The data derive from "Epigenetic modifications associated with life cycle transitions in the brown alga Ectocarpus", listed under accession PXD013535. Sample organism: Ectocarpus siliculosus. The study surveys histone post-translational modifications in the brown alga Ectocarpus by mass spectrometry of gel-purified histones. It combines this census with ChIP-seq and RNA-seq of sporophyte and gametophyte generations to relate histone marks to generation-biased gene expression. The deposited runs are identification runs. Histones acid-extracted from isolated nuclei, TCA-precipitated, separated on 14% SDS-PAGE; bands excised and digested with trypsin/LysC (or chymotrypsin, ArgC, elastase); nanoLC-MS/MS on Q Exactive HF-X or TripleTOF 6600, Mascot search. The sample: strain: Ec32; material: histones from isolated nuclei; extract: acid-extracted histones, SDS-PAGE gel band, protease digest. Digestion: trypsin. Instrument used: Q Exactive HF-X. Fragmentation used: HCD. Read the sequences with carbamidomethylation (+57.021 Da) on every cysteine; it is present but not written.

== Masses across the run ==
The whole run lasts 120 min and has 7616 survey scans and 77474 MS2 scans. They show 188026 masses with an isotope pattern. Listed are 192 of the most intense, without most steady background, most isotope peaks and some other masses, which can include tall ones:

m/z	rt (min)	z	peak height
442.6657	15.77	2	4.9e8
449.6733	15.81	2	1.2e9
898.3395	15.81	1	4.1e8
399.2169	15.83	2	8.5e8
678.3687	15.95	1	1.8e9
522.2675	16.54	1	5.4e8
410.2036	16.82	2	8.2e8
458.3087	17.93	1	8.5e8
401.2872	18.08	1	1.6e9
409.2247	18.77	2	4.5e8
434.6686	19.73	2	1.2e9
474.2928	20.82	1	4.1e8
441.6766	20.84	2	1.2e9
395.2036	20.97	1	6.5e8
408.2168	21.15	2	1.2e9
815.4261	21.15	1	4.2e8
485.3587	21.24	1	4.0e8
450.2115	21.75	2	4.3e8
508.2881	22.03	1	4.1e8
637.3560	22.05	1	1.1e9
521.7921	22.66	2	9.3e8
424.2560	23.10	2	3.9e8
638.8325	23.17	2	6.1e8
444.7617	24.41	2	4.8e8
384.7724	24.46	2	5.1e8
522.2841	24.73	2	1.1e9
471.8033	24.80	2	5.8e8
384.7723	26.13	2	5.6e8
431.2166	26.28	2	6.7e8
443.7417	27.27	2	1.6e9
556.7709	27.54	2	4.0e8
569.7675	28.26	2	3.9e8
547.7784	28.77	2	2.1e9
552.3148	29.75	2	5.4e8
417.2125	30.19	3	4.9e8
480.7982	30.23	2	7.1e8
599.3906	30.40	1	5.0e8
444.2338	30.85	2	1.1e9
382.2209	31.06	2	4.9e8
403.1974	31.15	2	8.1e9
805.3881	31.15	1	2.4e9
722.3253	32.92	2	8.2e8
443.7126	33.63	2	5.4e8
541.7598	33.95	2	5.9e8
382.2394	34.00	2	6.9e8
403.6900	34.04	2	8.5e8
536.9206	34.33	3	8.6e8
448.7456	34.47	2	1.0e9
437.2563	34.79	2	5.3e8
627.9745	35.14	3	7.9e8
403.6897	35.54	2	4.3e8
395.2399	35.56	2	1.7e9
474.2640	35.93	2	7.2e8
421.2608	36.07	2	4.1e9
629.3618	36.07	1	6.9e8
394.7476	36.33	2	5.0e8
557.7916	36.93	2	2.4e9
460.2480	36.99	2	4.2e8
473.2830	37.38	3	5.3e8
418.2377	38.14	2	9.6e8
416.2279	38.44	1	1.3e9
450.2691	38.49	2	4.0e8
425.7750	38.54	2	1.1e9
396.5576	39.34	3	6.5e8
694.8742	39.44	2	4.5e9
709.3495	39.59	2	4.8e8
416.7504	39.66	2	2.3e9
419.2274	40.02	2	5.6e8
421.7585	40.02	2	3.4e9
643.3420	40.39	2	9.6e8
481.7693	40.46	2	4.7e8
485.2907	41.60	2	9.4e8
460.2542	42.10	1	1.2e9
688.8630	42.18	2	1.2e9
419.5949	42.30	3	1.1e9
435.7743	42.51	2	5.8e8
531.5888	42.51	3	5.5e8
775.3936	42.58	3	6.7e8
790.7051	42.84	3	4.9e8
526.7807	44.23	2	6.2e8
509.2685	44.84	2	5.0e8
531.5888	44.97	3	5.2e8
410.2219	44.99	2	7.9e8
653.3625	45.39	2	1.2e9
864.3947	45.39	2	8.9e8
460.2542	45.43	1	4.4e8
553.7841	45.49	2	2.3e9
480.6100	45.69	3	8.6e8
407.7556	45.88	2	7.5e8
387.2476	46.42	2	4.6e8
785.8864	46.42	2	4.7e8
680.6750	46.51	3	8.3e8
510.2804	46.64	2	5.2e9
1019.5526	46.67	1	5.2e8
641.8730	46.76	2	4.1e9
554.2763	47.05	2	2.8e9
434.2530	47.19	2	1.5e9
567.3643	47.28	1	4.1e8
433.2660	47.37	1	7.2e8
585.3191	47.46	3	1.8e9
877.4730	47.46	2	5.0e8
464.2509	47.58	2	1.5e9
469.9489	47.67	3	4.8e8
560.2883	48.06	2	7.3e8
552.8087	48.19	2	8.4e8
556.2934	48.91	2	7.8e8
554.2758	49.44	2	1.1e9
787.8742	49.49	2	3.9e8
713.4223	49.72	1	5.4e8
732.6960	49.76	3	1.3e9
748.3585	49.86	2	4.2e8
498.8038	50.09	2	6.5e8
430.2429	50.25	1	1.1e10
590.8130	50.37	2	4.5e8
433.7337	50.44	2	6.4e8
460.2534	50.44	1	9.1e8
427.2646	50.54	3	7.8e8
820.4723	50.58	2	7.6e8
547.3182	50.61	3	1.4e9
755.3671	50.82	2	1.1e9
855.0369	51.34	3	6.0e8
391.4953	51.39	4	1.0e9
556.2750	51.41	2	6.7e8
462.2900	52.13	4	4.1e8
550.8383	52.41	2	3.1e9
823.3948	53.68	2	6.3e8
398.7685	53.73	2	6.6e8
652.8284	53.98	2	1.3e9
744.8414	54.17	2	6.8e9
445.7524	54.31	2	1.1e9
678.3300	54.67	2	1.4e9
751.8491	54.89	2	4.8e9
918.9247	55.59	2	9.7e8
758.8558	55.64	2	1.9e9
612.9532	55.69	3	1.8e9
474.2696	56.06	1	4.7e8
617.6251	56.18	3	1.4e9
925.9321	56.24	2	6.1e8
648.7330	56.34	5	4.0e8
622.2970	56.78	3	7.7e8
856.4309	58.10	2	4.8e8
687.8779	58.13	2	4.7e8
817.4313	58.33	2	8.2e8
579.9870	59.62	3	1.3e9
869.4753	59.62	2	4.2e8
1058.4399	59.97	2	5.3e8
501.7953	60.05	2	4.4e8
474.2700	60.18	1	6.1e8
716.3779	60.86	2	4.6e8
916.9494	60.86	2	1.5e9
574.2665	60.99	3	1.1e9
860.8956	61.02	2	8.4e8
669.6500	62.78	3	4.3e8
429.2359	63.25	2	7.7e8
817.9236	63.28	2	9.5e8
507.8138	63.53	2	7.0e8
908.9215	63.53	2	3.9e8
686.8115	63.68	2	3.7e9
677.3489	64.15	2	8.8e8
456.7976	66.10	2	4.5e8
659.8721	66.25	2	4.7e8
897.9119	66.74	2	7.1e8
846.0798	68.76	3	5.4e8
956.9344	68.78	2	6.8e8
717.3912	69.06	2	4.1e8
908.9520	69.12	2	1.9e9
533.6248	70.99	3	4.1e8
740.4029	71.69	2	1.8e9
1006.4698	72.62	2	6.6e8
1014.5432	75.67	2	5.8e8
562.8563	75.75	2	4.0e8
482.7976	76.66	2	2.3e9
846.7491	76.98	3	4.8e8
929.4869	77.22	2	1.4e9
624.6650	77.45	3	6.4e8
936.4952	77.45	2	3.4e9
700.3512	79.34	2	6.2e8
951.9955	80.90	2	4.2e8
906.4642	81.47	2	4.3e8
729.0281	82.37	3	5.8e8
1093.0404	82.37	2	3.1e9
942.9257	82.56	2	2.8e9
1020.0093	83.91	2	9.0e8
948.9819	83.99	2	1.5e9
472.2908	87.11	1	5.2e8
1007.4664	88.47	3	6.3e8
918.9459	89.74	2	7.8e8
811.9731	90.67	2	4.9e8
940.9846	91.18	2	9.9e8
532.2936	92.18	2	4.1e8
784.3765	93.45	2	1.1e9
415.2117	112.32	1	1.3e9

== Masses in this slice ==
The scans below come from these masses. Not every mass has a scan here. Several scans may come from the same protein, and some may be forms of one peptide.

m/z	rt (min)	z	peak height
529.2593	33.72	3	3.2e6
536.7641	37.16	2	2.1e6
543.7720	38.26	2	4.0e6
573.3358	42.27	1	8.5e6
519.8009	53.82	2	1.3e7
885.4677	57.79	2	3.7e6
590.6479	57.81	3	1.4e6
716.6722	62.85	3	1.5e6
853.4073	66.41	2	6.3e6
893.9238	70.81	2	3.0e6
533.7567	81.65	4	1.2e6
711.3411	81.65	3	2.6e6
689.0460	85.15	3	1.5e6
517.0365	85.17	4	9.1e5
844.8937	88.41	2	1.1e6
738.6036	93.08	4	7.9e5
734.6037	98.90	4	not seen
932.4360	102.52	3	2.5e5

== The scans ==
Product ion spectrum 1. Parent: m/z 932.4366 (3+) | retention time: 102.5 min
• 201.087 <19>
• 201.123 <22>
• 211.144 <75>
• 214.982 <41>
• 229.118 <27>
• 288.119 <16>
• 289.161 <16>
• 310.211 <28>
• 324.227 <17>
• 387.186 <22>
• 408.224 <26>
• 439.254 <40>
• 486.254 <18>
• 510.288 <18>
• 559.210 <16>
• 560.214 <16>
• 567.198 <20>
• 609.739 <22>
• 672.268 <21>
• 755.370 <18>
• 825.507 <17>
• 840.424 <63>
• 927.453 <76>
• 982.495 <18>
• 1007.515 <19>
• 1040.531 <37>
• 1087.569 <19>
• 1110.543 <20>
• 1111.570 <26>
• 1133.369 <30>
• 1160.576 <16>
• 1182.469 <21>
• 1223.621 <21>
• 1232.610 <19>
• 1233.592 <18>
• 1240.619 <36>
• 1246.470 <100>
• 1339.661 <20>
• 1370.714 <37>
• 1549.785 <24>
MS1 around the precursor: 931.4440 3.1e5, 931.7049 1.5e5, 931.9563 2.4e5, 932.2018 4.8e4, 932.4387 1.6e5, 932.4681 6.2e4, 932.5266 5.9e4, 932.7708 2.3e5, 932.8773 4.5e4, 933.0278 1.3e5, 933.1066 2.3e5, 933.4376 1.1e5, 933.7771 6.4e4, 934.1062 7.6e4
Match: NDDLHM(ox)DM(ox)EIPLVEALSGFEVNFK - 0.90
From: Heat shock protein 40 (Hsp, D7G5P1)
Peak labels:
  1246.470 b10
  927.453 y8
  840.424 y7
  439.254 int. PLVE
  1040.531 y9
  1240.619 y11
  1133.369 b9
  310.211 int. PLV
  408.224 y3
  1111.570 y10
  1182.469 b10-CH4SO
  672.268 b11(2+)
  567.198 b9(2+)
  510.288 int. PLVEA
  324.227 int. IPL
  1160.576 y20-H2O(2+)

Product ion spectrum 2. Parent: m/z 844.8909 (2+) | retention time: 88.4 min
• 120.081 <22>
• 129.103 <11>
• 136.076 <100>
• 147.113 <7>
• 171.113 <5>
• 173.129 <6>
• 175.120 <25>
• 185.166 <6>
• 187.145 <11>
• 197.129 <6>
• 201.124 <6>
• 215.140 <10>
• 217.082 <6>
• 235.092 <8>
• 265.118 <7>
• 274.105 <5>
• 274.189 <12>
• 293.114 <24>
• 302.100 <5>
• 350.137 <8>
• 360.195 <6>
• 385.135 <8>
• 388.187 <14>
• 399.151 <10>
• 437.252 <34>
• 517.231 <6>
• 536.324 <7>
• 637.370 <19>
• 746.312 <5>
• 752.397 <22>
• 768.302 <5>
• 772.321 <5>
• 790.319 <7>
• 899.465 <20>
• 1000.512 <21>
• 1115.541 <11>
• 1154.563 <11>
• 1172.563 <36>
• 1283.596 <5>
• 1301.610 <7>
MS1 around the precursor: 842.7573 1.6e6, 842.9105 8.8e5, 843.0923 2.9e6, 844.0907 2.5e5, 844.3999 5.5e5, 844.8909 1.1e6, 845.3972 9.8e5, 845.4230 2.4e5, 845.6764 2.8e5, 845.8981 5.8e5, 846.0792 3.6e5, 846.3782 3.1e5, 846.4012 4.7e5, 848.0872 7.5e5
Match: (pyro)-QLYEGDTFDTVYVR - 0.99
From: Heat shock protein 40 (Hsp, D7G5P1)
Peak labels:
  136.076 imm(Y)
  1172.563 y10
  437.252 y3
  175.120 y1
  293.114 int. YE
  120.081 imm(F)
  752.397 y6
  1000.512 y8
  899.465 y7
  637.370 y5
  388.187 b3
  274.189 y2
  1115.541 y9
  350.137 int. YEG
  536.324 y4
  1301.610 y11
  265.118 int. YE-CO
  197.129 a2
  217.082 int. DT
  360.195 a3
  517.231 b4
  173.129 int. TV-CO
  201.124 int. TV
  302.100 int. EGD
  772.321 b7-H2O
  274.105 int. GDT
  1283.596 y11-H2O

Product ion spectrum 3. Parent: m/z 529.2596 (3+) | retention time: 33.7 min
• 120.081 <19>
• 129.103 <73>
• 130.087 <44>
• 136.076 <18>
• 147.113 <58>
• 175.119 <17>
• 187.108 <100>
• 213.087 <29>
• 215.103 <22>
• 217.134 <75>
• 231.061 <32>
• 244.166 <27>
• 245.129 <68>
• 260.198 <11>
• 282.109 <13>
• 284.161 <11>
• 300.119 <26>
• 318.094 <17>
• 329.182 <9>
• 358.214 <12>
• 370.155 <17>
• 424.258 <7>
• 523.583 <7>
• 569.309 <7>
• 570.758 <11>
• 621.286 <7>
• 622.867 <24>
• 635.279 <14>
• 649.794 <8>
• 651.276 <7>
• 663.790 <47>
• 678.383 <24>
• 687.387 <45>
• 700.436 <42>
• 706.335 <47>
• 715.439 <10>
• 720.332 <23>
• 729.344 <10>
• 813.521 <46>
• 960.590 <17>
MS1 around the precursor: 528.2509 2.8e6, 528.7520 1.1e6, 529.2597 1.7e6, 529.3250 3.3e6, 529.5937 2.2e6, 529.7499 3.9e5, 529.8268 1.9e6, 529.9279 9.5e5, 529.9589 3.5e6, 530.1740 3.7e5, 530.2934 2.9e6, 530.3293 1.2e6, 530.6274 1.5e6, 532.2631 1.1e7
Match: RDTYDRFGEEGLK - 0.90
From: Heat shock protein 40 (Hsp, D7G5P1)
Peak labels:
  129.103 y1-H2O
  147.113 y1
  663.790 b11(2+)
  706.335 y12-H2O(2+)
  130.087 y1-NH3
  720.332 b12(2+)
  120.081 imm(F)
  136.076 imm(Y)
  635.279 b10(2+)
  260.198 y2
  570.758 b9(2+)
  651.276 b5
  523.583 prec-NH3(3+)

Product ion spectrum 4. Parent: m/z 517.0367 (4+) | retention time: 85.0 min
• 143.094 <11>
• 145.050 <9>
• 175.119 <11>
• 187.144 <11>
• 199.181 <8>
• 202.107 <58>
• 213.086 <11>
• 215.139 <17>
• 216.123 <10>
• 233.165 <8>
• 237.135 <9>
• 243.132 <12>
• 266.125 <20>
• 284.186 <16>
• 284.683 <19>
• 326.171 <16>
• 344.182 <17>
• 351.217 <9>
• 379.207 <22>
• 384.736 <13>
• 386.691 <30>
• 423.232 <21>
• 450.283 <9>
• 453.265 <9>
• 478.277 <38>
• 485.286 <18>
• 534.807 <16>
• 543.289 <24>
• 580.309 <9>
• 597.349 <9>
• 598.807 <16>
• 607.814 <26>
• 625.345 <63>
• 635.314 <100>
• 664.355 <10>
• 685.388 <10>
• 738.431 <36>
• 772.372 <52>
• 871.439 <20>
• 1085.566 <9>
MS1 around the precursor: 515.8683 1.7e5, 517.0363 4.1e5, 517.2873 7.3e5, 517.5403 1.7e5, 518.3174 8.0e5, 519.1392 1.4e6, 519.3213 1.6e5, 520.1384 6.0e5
Match: AGHLVFIIETLVHPDFTR - 0.99
From: Heat shock protein 40 (Hsp, D7G5P1)
Peak labels:
  635.314 y5
  625.345 b6
  772.372 y6
  478.277 b5
  738.431 b7
  386.691 y6(2+)
  607.814 y10(2+)
  543.289 y9(2+)
  379.207 b4
  423.232 y3
  266.125 b3
  871.439 y7
  344.182 int. IET
  215.139 int. TL
  598.807 y10-H2O(2+)
  326.171 int. IET-H2O
  243.132 int. IE
  175.119 y1
  213.086 int. PD
  187.144 int. TL-CO
  664.355 y11(2+)
  237.135 int. VH
  450.283 a5
  597.349 a6
  1085.566 y9

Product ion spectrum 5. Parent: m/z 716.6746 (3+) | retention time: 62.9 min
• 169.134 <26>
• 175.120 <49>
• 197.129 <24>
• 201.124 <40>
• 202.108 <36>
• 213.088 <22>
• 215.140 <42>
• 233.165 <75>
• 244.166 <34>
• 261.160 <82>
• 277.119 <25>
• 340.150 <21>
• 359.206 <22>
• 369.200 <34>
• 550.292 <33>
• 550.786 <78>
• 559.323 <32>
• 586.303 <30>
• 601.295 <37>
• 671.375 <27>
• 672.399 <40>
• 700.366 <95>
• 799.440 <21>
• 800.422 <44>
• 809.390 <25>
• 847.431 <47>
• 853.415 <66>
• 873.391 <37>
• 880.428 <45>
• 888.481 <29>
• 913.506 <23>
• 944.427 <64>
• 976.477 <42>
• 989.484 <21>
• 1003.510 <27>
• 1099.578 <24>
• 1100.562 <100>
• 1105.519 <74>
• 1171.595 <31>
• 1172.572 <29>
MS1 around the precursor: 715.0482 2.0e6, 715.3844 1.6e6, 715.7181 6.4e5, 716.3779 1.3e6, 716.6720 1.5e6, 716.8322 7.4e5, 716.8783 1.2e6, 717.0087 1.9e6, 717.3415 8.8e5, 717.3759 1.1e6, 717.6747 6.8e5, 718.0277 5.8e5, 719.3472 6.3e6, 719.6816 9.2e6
Match: DRDTIVFEEVADEM(ox)IGHR - 0.99
From: Heat shock protein 40 (Hsp, D7G5P1)
Peak labels:
  700.366 b6
  1105.519 b9
  944.427 y8
  175.120 y1
  847.431 b7
  880.428 y8-CH4SO
  976.477 b8
  601.295 b5
  873.391 y7
  369.200 y3
  809.390 y7-CH4SO

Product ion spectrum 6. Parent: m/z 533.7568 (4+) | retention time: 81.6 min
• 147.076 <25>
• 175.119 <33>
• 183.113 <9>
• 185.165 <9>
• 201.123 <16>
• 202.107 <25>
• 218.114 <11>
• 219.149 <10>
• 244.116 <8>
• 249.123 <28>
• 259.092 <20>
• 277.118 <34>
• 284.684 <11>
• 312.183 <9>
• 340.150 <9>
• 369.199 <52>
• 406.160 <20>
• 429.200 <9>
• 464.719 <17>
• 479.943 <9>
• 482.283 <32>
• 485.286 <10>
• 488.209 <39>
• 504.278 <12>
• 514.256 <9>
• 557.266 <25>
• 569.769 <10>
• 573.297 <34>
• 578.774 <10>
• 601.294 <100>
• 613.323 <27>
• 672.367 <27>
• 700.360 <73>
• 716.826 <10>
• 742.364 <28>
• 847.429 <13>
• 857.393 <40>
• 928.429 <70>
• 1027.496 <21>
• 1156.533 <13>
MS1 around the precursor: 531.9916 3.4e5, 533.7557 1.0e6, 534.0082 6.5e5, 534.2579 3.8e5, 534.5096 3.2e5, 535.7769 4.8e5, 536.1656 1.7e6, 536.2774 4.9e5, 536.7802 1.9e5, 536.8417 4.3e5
Relative to scan 5, the neutral mass is about 16.00 Da lighter. The peaks in common include scan 5's b5, b6, b7, y1 and y3. Shifted by that mass: that scan's y7 to 857.393, y8 to 928.429.
Match: DRDTIVFEEVADEMIGHR - 0.99
From: Heat shock protein 40 (Hsp, D7G5P1)
Peak labels:
  601.294 b5
  700.360 b6
  928.429 y8
  369.199 y3
  857.393 y7
  488.209 b4
  277.118 int. FE
  573.297 a5
  175.119 y1
  482.283 y4
  742.364 y6
  249.123 int. FE-CO
  613.323 y5
  672.367 a6
  1027.496 y9
  259.092 int. EE
  406.160 int. FEE
  464.719 y8(2+)
  847.429 b7
  1156.533 y10
  716.826 y12(2+)
  569.769 y10-H2O(2+)
  578.774 y10(2+)
  429.200 y7(2+)
  514.256 y9(2+)

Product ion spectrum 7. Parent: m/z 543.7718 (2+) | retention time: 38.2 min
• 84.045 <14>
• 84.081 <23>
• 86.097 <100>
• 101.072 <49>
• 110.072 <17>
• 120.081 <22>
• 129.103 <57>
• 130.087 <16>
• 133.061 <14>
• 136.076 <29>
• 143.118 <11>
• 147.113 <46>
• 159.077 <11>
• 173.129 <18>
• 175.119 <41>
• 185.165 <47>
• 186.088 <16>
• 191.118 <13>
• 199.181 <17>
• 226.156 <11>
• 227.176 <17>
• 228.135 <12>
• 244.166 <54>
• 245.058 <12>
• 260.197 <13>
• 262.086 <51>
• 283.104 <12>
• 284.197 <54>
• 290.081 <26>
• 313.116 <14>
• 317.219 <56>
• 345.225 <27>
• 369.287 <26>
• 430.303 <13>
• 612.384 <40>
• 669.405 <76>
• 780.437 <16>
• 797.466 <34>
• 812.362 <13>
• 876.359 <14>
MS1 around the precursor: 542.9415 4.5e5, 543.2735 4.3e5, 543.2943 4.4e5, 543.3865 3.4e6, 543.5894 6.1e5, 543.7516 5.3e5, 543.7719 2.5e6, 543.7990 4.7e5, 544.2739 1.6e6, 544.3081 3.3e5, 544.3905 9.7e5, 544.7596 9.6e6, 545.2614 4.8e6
Match: none found

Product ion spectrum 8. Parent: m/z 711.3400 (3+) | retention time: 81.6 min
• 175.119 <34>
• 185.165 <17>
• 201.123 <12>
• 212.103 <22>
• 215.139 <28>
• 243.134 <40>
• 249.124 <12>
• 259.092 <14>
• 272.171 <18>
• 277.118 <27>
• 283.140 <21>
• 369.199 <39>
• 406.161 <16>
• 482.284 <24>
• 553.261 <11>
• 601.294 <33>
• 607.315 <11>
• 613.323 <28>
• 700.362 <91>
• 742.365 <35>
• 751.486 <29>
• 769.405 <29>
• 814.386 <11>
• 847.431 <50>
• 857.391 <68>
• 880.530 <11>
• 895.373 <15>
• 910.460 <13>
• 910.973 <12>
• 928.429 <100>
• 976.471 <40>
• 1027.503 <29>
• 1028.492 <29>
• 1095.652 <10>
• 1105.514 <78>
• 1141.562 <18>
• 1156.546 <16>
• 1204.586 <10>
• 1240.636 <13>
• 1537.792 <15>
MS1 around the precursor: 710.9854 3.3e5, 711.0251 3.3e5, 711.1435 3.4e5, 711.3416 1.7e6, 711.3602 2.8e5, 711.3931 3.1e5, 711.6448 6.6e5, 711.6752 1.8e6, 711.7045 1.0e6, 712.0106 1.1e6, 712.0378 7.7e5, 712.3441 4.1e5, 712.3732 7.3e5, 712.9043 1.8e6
The same neutral mass as scan 6, at another charge and at about the same time. Shared peaks include scan 6's y3, y4, y5, y6, y7, y8, y9 and y10.
Match: DRDTIVFEEVADEMIGHR - 0.99
From: Heat shock protein 40 (Hsp, D7G5P1)
Peak labels:
  928.429 y8
  700.362 b6
  1105.514 b9
  857.391 y7
  847.431 b7
  976.471 b8
  369.199 y3
  742.365 y6
  175.119 y1
  601.294 b5
  1027.503 y9
  613.323 y5
  215.139 int. TI
  277.118 int. FE
  482.284 y4
  1156.546 y10
  406.161 int. FEE
  259.092 int. EE
  249.124 int. FE-CO
  814.386 y14-NH3(2+)
  553.261 b9(2+)
  1204.586 b10

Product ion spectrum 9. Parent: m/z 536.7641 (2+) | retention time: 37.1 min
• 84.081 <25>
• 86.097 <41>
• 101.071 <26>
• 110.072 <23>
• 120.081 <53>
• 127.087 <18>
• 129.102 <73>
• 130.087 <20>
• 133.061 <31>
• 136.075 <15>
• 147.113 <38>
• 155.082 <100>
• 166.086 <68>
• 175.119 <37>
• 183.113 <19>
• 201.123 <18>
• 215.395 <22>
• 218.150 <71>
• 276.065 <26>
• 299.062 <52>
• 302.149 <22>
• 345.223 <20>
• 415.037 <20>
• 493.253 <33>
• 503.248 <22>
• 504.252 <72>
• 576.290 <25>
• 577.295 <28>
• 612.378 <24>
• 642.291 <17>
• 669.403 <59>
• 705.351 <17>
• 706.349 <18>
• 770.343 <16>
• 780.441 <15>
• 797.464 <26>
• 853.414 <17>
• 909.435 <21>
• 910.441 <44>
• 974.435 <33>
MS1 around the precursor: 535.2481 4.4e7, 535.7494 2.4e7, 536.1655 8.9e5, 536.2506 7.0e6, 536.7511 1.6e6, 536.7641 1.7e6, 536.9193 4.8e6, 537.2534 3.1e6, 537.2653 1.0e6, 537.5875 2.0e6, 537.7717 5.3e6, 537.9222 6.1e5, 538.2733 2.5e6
Match: DCQGPGIAVR - 0.90
From: Heat shock protein 40 (Hsp, D7G5P1)
Peak labels:
  669.403 y7
  86.097 imm(L/I)
  175.119 y1
  797.464 y8
  276.065 b2
  101.071 imm(Q)
  612.378 y6
  345.223 y3
  780.441 y8-NH3

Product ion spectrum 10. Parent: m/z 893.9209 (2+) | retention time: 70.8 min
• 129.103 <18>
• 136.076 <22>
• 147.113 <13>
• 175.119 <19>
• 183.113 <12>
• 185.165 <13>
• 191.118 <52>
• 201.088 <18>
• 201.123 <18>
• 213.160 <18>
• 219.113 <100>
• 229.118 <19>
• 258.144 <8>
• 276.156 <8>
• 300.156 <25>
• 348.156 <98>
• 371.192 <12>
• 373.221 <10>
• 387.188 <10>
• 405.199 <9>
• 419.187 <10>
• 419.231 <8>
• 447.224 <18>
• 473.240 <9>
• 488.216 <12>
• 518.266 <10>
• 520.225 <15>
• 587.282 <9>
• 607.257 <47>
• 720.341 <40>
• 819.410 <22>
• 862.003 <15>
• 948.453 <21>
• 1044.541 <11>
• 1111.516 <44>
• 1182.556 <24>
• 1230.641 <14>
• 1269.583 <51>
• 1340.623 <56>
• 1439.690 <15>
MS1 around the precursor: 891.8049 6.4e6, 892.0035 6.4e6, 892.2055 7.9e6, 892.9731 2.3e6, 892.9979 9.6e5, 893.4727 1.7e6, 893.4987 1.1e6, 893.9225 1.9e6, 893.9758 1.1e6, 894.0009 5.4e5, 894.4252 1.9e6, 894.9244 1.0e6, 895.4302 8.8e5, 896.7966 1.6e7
Match: FAEVASAYEVLSDEEK - 0.99
From: Heat shock protein 40 (Hsp, D7G5P1)
Peak labels:
  219.113 b2
  348.156 b3
  1340.623 y12
  191.118 a2
  1269.583 y11
  607.257 y5
  1111.516 y9
  720.341 y6
  300.156 int. AEV
  1182.556 y10
  136.076 imm(Y)
  819.410 y7
  948.453 y8
  229.118 int. EV
  129.103 y1-H2O
  201.123 int. LS
  213.160 int. VL
  447.224 b4
  201.088 int. AE
  1439.690 y13
  520.225 y4
  185.165 int. VL-CO
  147.113 y1
  371.192 int. AEVA
  183.113 int. LS-H2O
  387.188 y3-H2O
  518.266 b5
  405.199 y3
  587.282 b6-H2O
  276.156 y2
  419.231 a4
  258.144 y2-H2O

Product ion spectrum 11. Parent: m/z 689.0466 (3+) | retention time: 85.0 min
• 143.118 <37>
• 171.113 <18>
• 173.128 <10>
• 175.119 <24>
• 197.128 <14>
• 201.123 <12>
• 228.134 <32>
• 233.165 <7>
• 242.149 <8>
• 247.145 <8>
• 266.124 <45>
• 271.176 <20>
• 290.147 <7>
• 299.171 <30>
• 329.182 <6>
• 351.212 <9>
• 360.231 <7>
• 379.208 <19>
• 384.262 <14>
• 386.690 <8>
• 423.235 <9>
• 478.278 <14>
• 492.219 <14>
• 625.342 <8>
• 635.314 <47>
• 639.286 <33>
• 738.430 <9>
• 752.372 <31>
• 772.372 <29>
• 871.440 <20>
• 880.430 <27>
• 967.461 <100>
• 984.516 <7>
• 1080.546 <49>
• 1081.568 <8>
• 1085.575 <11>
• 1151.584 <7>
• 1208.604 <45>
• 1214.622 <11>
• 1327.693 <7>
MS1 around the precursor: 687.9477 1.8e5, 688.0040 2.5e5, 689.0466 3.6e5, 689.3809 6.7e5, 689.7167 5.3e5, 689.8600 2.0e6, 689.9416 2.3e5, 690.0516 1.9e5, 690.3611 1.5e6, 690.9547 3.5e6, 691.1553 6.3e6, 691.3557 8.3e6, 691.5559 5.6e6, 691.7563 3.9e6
The same neutral mass as scan 4, in a different charge state and at about the same time. Shared peaks include scan 4's b7, y1, y3, y5, y6, y6(2+), y7 and y9.
Match: AGHLVFIIETLVHPDFTR - 0.99
From: Heat shock protein 40 (Hsp, D7G5P1)
Peak labels:
  635.314 y5
  266.124 b3
  772.372 y6
  175.119 y1
  871.440 y7
  379.208 b4
  478.278 b5
  1085.575 y9
  1214.622 y10
  423.235 y3
  351.212 a4
  738.430 b7
  386.690 y6(2+)
  625.342 b6
  1327.693 y11
  984.516 y8

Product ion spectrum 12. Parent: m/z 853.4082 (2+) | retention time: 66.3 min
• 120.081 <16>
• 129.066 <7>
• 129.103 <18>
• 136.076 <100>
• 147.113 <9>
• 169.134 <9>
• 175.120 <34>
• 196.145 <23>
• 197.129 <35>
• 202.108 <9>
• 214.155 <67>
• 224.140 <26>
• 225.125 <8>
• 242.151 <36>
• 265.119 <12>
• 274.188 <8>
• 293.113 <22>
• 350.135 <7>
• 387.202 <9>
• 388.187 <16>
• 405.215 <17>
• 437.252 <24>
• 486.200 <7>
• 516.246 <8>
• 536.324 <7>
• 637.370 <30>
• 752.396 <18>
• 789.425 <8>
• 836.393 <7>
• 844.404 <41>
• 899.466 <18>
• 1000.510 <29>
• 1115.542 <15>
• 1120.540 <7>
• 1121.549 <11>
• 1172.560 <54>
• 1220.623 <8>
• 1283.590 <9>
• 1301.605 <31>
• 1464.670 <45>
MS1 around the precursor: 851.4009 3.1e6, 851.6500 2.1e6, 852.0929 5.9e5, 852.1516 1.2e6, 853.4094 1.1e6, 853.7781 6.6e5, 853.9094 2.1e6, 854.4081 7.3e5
Relative to scan 2, the neutral mass is about 17.03 Da heavier. Recurring here: scan 2's y4, y5, y6, y7, y8, y9, y10 and y11. Shifted by that mass: scan 2's b3 to 405.215.
Match: QLYEGDTFDTVYVR - 0.99
From: Heat shock protein 40 (Hsp, D7G5P1)
Peak labels:
  136.076 imm(Y)
  214.155 a2
  1172.560 y10
  1464.670 y12
  844.404 prec-H2O(2+)
  242.151 b2
  175.120 y1
  1301.605 y11
  637.370 y5
  1000.510 y8
  224.140 b2-H2O
  437.252 y3
  293.113 int. YE
  752.396 y6
  899.466 y7
  405.215 b3
  388.187 b3-NH3
  120.081 imm(F)
  1115.542 y9
  265.119 int. YE-CO
  387.202 b3-H2O
  1283.590 y11-H2O
  274.188 y2
  516.246 b4-H2O
  225.125 b2-NH3
  350.135 int. YEG
  536.324 y4

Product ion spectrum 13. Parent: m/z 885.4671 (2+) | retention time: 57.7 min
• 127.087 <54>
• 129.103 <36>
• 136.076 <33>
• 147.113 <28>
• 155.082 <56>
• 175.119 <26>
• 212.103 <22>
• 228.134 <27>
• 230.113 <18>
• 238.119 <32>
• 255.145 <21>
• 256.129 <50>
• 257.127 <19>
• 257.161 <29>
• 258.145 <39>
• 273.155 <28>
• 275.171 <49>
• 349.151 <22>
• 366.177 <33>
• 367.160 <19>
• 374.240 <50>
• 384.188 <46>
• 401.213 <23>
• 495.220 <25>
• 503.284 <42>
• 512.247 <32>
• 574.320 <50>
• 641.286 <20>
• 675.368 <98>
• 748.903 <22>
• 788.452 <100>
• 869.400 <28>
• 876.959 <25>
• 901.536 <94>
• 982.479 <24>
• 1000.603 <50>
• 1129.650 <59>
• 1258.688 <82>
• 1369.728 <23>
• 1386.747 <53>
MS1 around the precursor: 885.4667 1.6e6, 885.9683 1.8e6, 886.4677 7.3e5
Match: GPTQQEEVILTAEVQK - 0.99
From: Heat shock protein 40 (Hsp, D7G5P1)
Peak labels:
  788.452 y7
  675.368 y6
  901.536 y8
  1258.688 y11
  1129.650 y10
  155.082 b2
  127.087 a2
  1386.747 y12
  374.240 y3
  574.320 y5
  256.129 b3
  1000.603 y9
  275.171 y2
  384.188 b4
  503.284 y4
  258.145 y2-NH3
  129.103 y1-H2O
  366.177 b4-H2O
  238.119 b3-H2O
  512.247 b5
  257.161 y2-H2O
  147.113 y1
  869.400 b8
  228.134 a3
  495.220 b5-NH3
  876.959 prec-NH3(2+)
  982.479 b9
  1369.728 y12-NH3
  748.903 y13-H2O(2+)
  212.103 int. TQ-H2O
  641.286 b6
  257.127 int. QQ
  367.160 b4-NH3
  230.113 int. TQ

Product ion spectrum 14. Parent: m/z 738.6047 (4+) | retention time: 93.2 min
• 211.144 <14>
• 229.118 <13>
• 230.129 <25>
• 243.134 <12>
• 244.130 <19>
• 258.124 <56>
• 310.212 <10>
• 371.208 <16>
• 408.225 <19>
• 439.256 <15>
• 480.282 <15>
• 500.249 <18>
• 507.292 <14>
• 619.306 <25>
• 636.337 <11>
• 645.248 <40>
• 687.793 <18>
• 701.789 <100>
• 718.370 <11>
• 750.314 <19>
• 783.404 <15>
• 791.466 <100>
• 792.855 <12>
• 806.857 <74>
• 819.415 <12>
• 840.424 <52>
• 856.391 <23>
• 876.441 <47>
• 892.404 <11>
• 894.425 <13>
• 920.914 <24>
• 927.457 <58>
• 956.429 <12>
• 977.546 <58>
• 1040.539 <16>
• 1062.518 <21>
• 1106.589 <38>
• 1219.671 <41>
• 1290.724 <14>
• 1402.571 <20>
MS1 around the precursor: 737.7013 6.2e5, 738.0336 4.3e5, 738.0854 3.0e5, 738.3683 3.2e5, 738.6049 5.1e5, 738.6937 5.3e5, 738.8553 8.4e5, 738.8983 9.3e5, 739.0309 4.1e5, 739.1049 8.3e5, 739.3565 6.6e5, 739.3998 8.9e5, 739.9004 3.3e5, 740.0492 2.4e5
Relative to scan 1, the neutral mass is about 156.10 Da heavier. Recurring here: scan 1's y3, y7, y8 and y9. Moved by the same mass, divided by the ion's charge: that scan's b9(2+) to 645.248 (b10(2+) here), b10 to 1402.571 (b11 here), b11(2+) to 750.314 (b12(2+) here).
Match: RNDDLHM(ox)DM(ox)EIPLVEALSGFEVNFK - 0.99
From: Heat shock protein 40 (Hsp, D7G5P1)
Peak labels:
  701.789 b11(2+)
  806.857 b13(2+)
  927.457 y8
  840.424 y7
  645.248 b10(2+)
  619.306 y5-NH3
  920.914 b15(2+)
  856.391 b14(2+)
  1402.571 b11
  750.314 b12(2+)
  408.225 y3
  1040.539 y9
  439.256 int. PLVE
  783.404 y6
  507.292 y4
  211.144 int. IP
  894.425 y23(3+)
  229.118 int. DL
  243.134 int. EI
  956.429 b16(2+)
  718.370 y13-NH3(2+)
  636.337 y5
  310.212 int. PLV
Apparently also in the isolation window: WALEWPTIGLYK, charge 2, m/z 738.90; its peaks: b2 258.124, b3 371.208, y4 480.282, b4 500.249, y7 791.466, y8 977.546, y9 1106.589, y10 1219.671

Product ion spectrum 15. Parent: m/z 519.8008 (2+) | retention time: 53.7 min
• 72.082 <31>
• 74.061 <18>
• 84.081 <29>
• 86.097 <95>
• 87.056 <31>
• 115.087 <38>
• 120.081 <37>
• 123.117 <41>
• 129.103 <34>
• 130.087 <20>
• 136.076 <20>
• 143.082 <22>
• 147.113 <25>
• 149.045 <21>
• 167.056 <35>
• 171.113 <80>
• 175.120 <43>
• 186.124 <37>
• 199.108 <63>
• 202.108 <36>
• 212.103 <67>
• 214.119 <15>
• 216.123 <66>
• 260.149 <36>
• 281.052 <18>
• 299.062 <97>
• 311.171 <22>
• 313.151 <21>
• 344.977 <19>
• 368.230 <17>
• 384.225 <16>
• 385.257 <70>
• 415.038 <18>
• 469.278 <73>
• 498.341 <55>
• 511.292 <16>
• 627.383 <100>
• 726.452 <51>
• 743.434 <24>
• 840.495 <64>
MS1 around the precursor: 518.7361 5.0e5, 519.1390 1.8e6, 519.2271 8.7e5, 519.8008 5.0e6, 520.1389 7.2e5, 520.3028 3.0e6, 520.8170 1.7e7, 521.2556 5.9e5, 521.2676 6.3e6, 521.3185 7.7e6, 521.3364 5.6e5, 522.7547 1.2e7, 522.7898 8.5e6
Match: TPNVEIPLR - 0.99
From: Heat shock protein 40 (Hsp, D7G5P1)
Peak labels:
  627.383 y5
  86.097 imm(L/I)
  171.113 a2
  469.278 y8(2+)
  385.257 y3
  212.103 int. PN
  840.495 y7
  199.108 b2
  498.341 y4
  726.452 y6
  175.120 y1
  186.124 int. NV-CO
  72.082 imm(V)
  87.056 imm(N)
  311.171 int. PNV
  313.151 b3
  74.061 a1
  368.230 y3-NH3
  511.292 prec-NH3(2+)
  214.119 int. NV

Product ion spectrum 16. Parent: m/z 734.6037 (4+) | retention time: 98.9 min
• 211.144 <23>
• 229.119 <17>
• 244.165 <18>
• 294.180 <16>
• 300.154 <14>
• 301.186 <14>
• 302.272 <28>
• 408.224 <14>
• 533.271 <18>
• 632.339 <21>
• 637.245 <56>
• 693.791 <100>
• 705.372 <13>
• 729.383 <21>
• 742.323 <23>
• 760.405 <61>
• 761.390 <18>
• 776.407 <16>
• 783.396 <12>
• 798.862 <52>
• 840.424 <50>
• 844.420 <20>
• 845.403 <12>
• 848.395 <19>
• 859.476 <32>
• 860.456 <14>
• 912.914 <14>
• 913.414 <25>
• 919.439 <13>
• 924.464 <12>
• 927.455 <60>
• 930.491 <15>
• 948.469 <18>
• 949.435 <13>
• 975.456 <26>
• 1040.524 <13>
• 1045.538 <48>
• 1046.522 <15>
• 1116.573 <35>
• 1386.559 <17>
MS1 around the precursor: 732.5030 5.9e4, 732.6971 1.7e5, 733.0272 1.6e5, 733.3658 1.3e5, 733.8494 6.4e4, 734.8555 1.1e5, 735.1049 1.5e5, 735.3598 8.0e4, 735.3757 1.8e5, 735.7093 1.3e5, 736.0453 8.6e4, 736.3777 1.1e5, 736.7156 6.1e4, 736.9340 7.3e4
Against scan 14, this peptide measures about 16.00 Da lighter. Recurring here: that scan's y3, y6, y7, y8 and y9. Shifted by that mass, divided by the ion's charge: that scan's b10(2+) to 637.245, b11 to 1386.559, b11(2+) to 693.791, b12(2+) to 742.323, b13(2+) to 798.862.
Match: RNDDLHM(ox)DMEIPLVEALSGFEVNFK - 0.60; or RNDDLHMDM(ox)EIPLVEALSGFEVNFK - 0.40
From: Heat shock protein 40 (Hsp, D7G5P1)
Peak labels under the best match:
  693.791 b11(2+)
  927.455 y8
  637.245 b10(2+)
  798.862 b13(2+)
  840.424 y7
  913.414 b15(2+) 13C
  742.323 b12(2+)
  211.144 int. IP
  848.395 b14(2+)
  1386.559 b11
  229.119 int. DL
  294.180 y2
  300.154 int. VEA
  408.224 y3
  912.914 b15(2+)
  1040.524 y9
  783.396 y6

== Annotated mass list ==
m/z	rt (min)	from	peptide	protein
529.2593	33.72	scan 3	RDTYDRFGEEGLK	Hsp
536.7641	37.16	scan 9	DCQGPGIAVR	Hsp
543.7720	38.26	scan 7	unassigned	-
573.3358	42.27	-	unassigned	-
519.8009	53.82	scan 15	TPNVEIPLR	Hsp
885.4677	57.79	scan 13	GPTQQEEVILTAEVQK	Hsp
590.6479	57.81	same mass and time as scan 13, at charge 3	GPTQQEEVILTAEVQK	Hsp
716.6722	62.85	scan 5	DRDTIVFEEVADEM(ox)IGHR	Hsp
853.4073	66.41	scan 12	QLYEGDTFDTVYVR	Hsp
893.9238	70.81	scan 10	FAEVASAYEVLSDEEK	Hsp
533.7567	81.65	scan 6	DRDTIVFEEVADEMIGHR	Hsp
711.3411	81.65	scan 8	DRDTIVFEEVADEMIGHR	Hsp
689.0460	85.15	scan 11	AGHLVFIIETLVHPDFTR	Hsp
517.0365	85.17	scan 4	AGHLVFIIETLVHPDFTR	Hsp
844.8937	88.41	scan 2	(pyro)-QLYEGDTFDTVYVR	Hsp
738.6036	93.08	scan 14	RNDDLHM(ox)DM(ox)EIPLVEALSGFEVNFK	Hsp
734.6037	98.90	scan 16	RNDDLHM(ox)DMEIPLVEALSGFEVNFK (site uncertain)	Hsp
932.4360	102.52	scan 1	NDDLHM(ox)DM(ox)EIPLVEALSGFEVNFK	Hsp

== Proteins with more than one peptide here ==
- Scans 1, 2, 3, 4, 5, 6, 8, 9, 10, 11, 12, 13, 14, 15 and 16: 10 peptides of Heat shock protein 40 (Hsp, D7G5P1). These scans cover residues 100-128, 160-168, 173-186, 202-211, 247-262 and 266-326 of its 405 residues.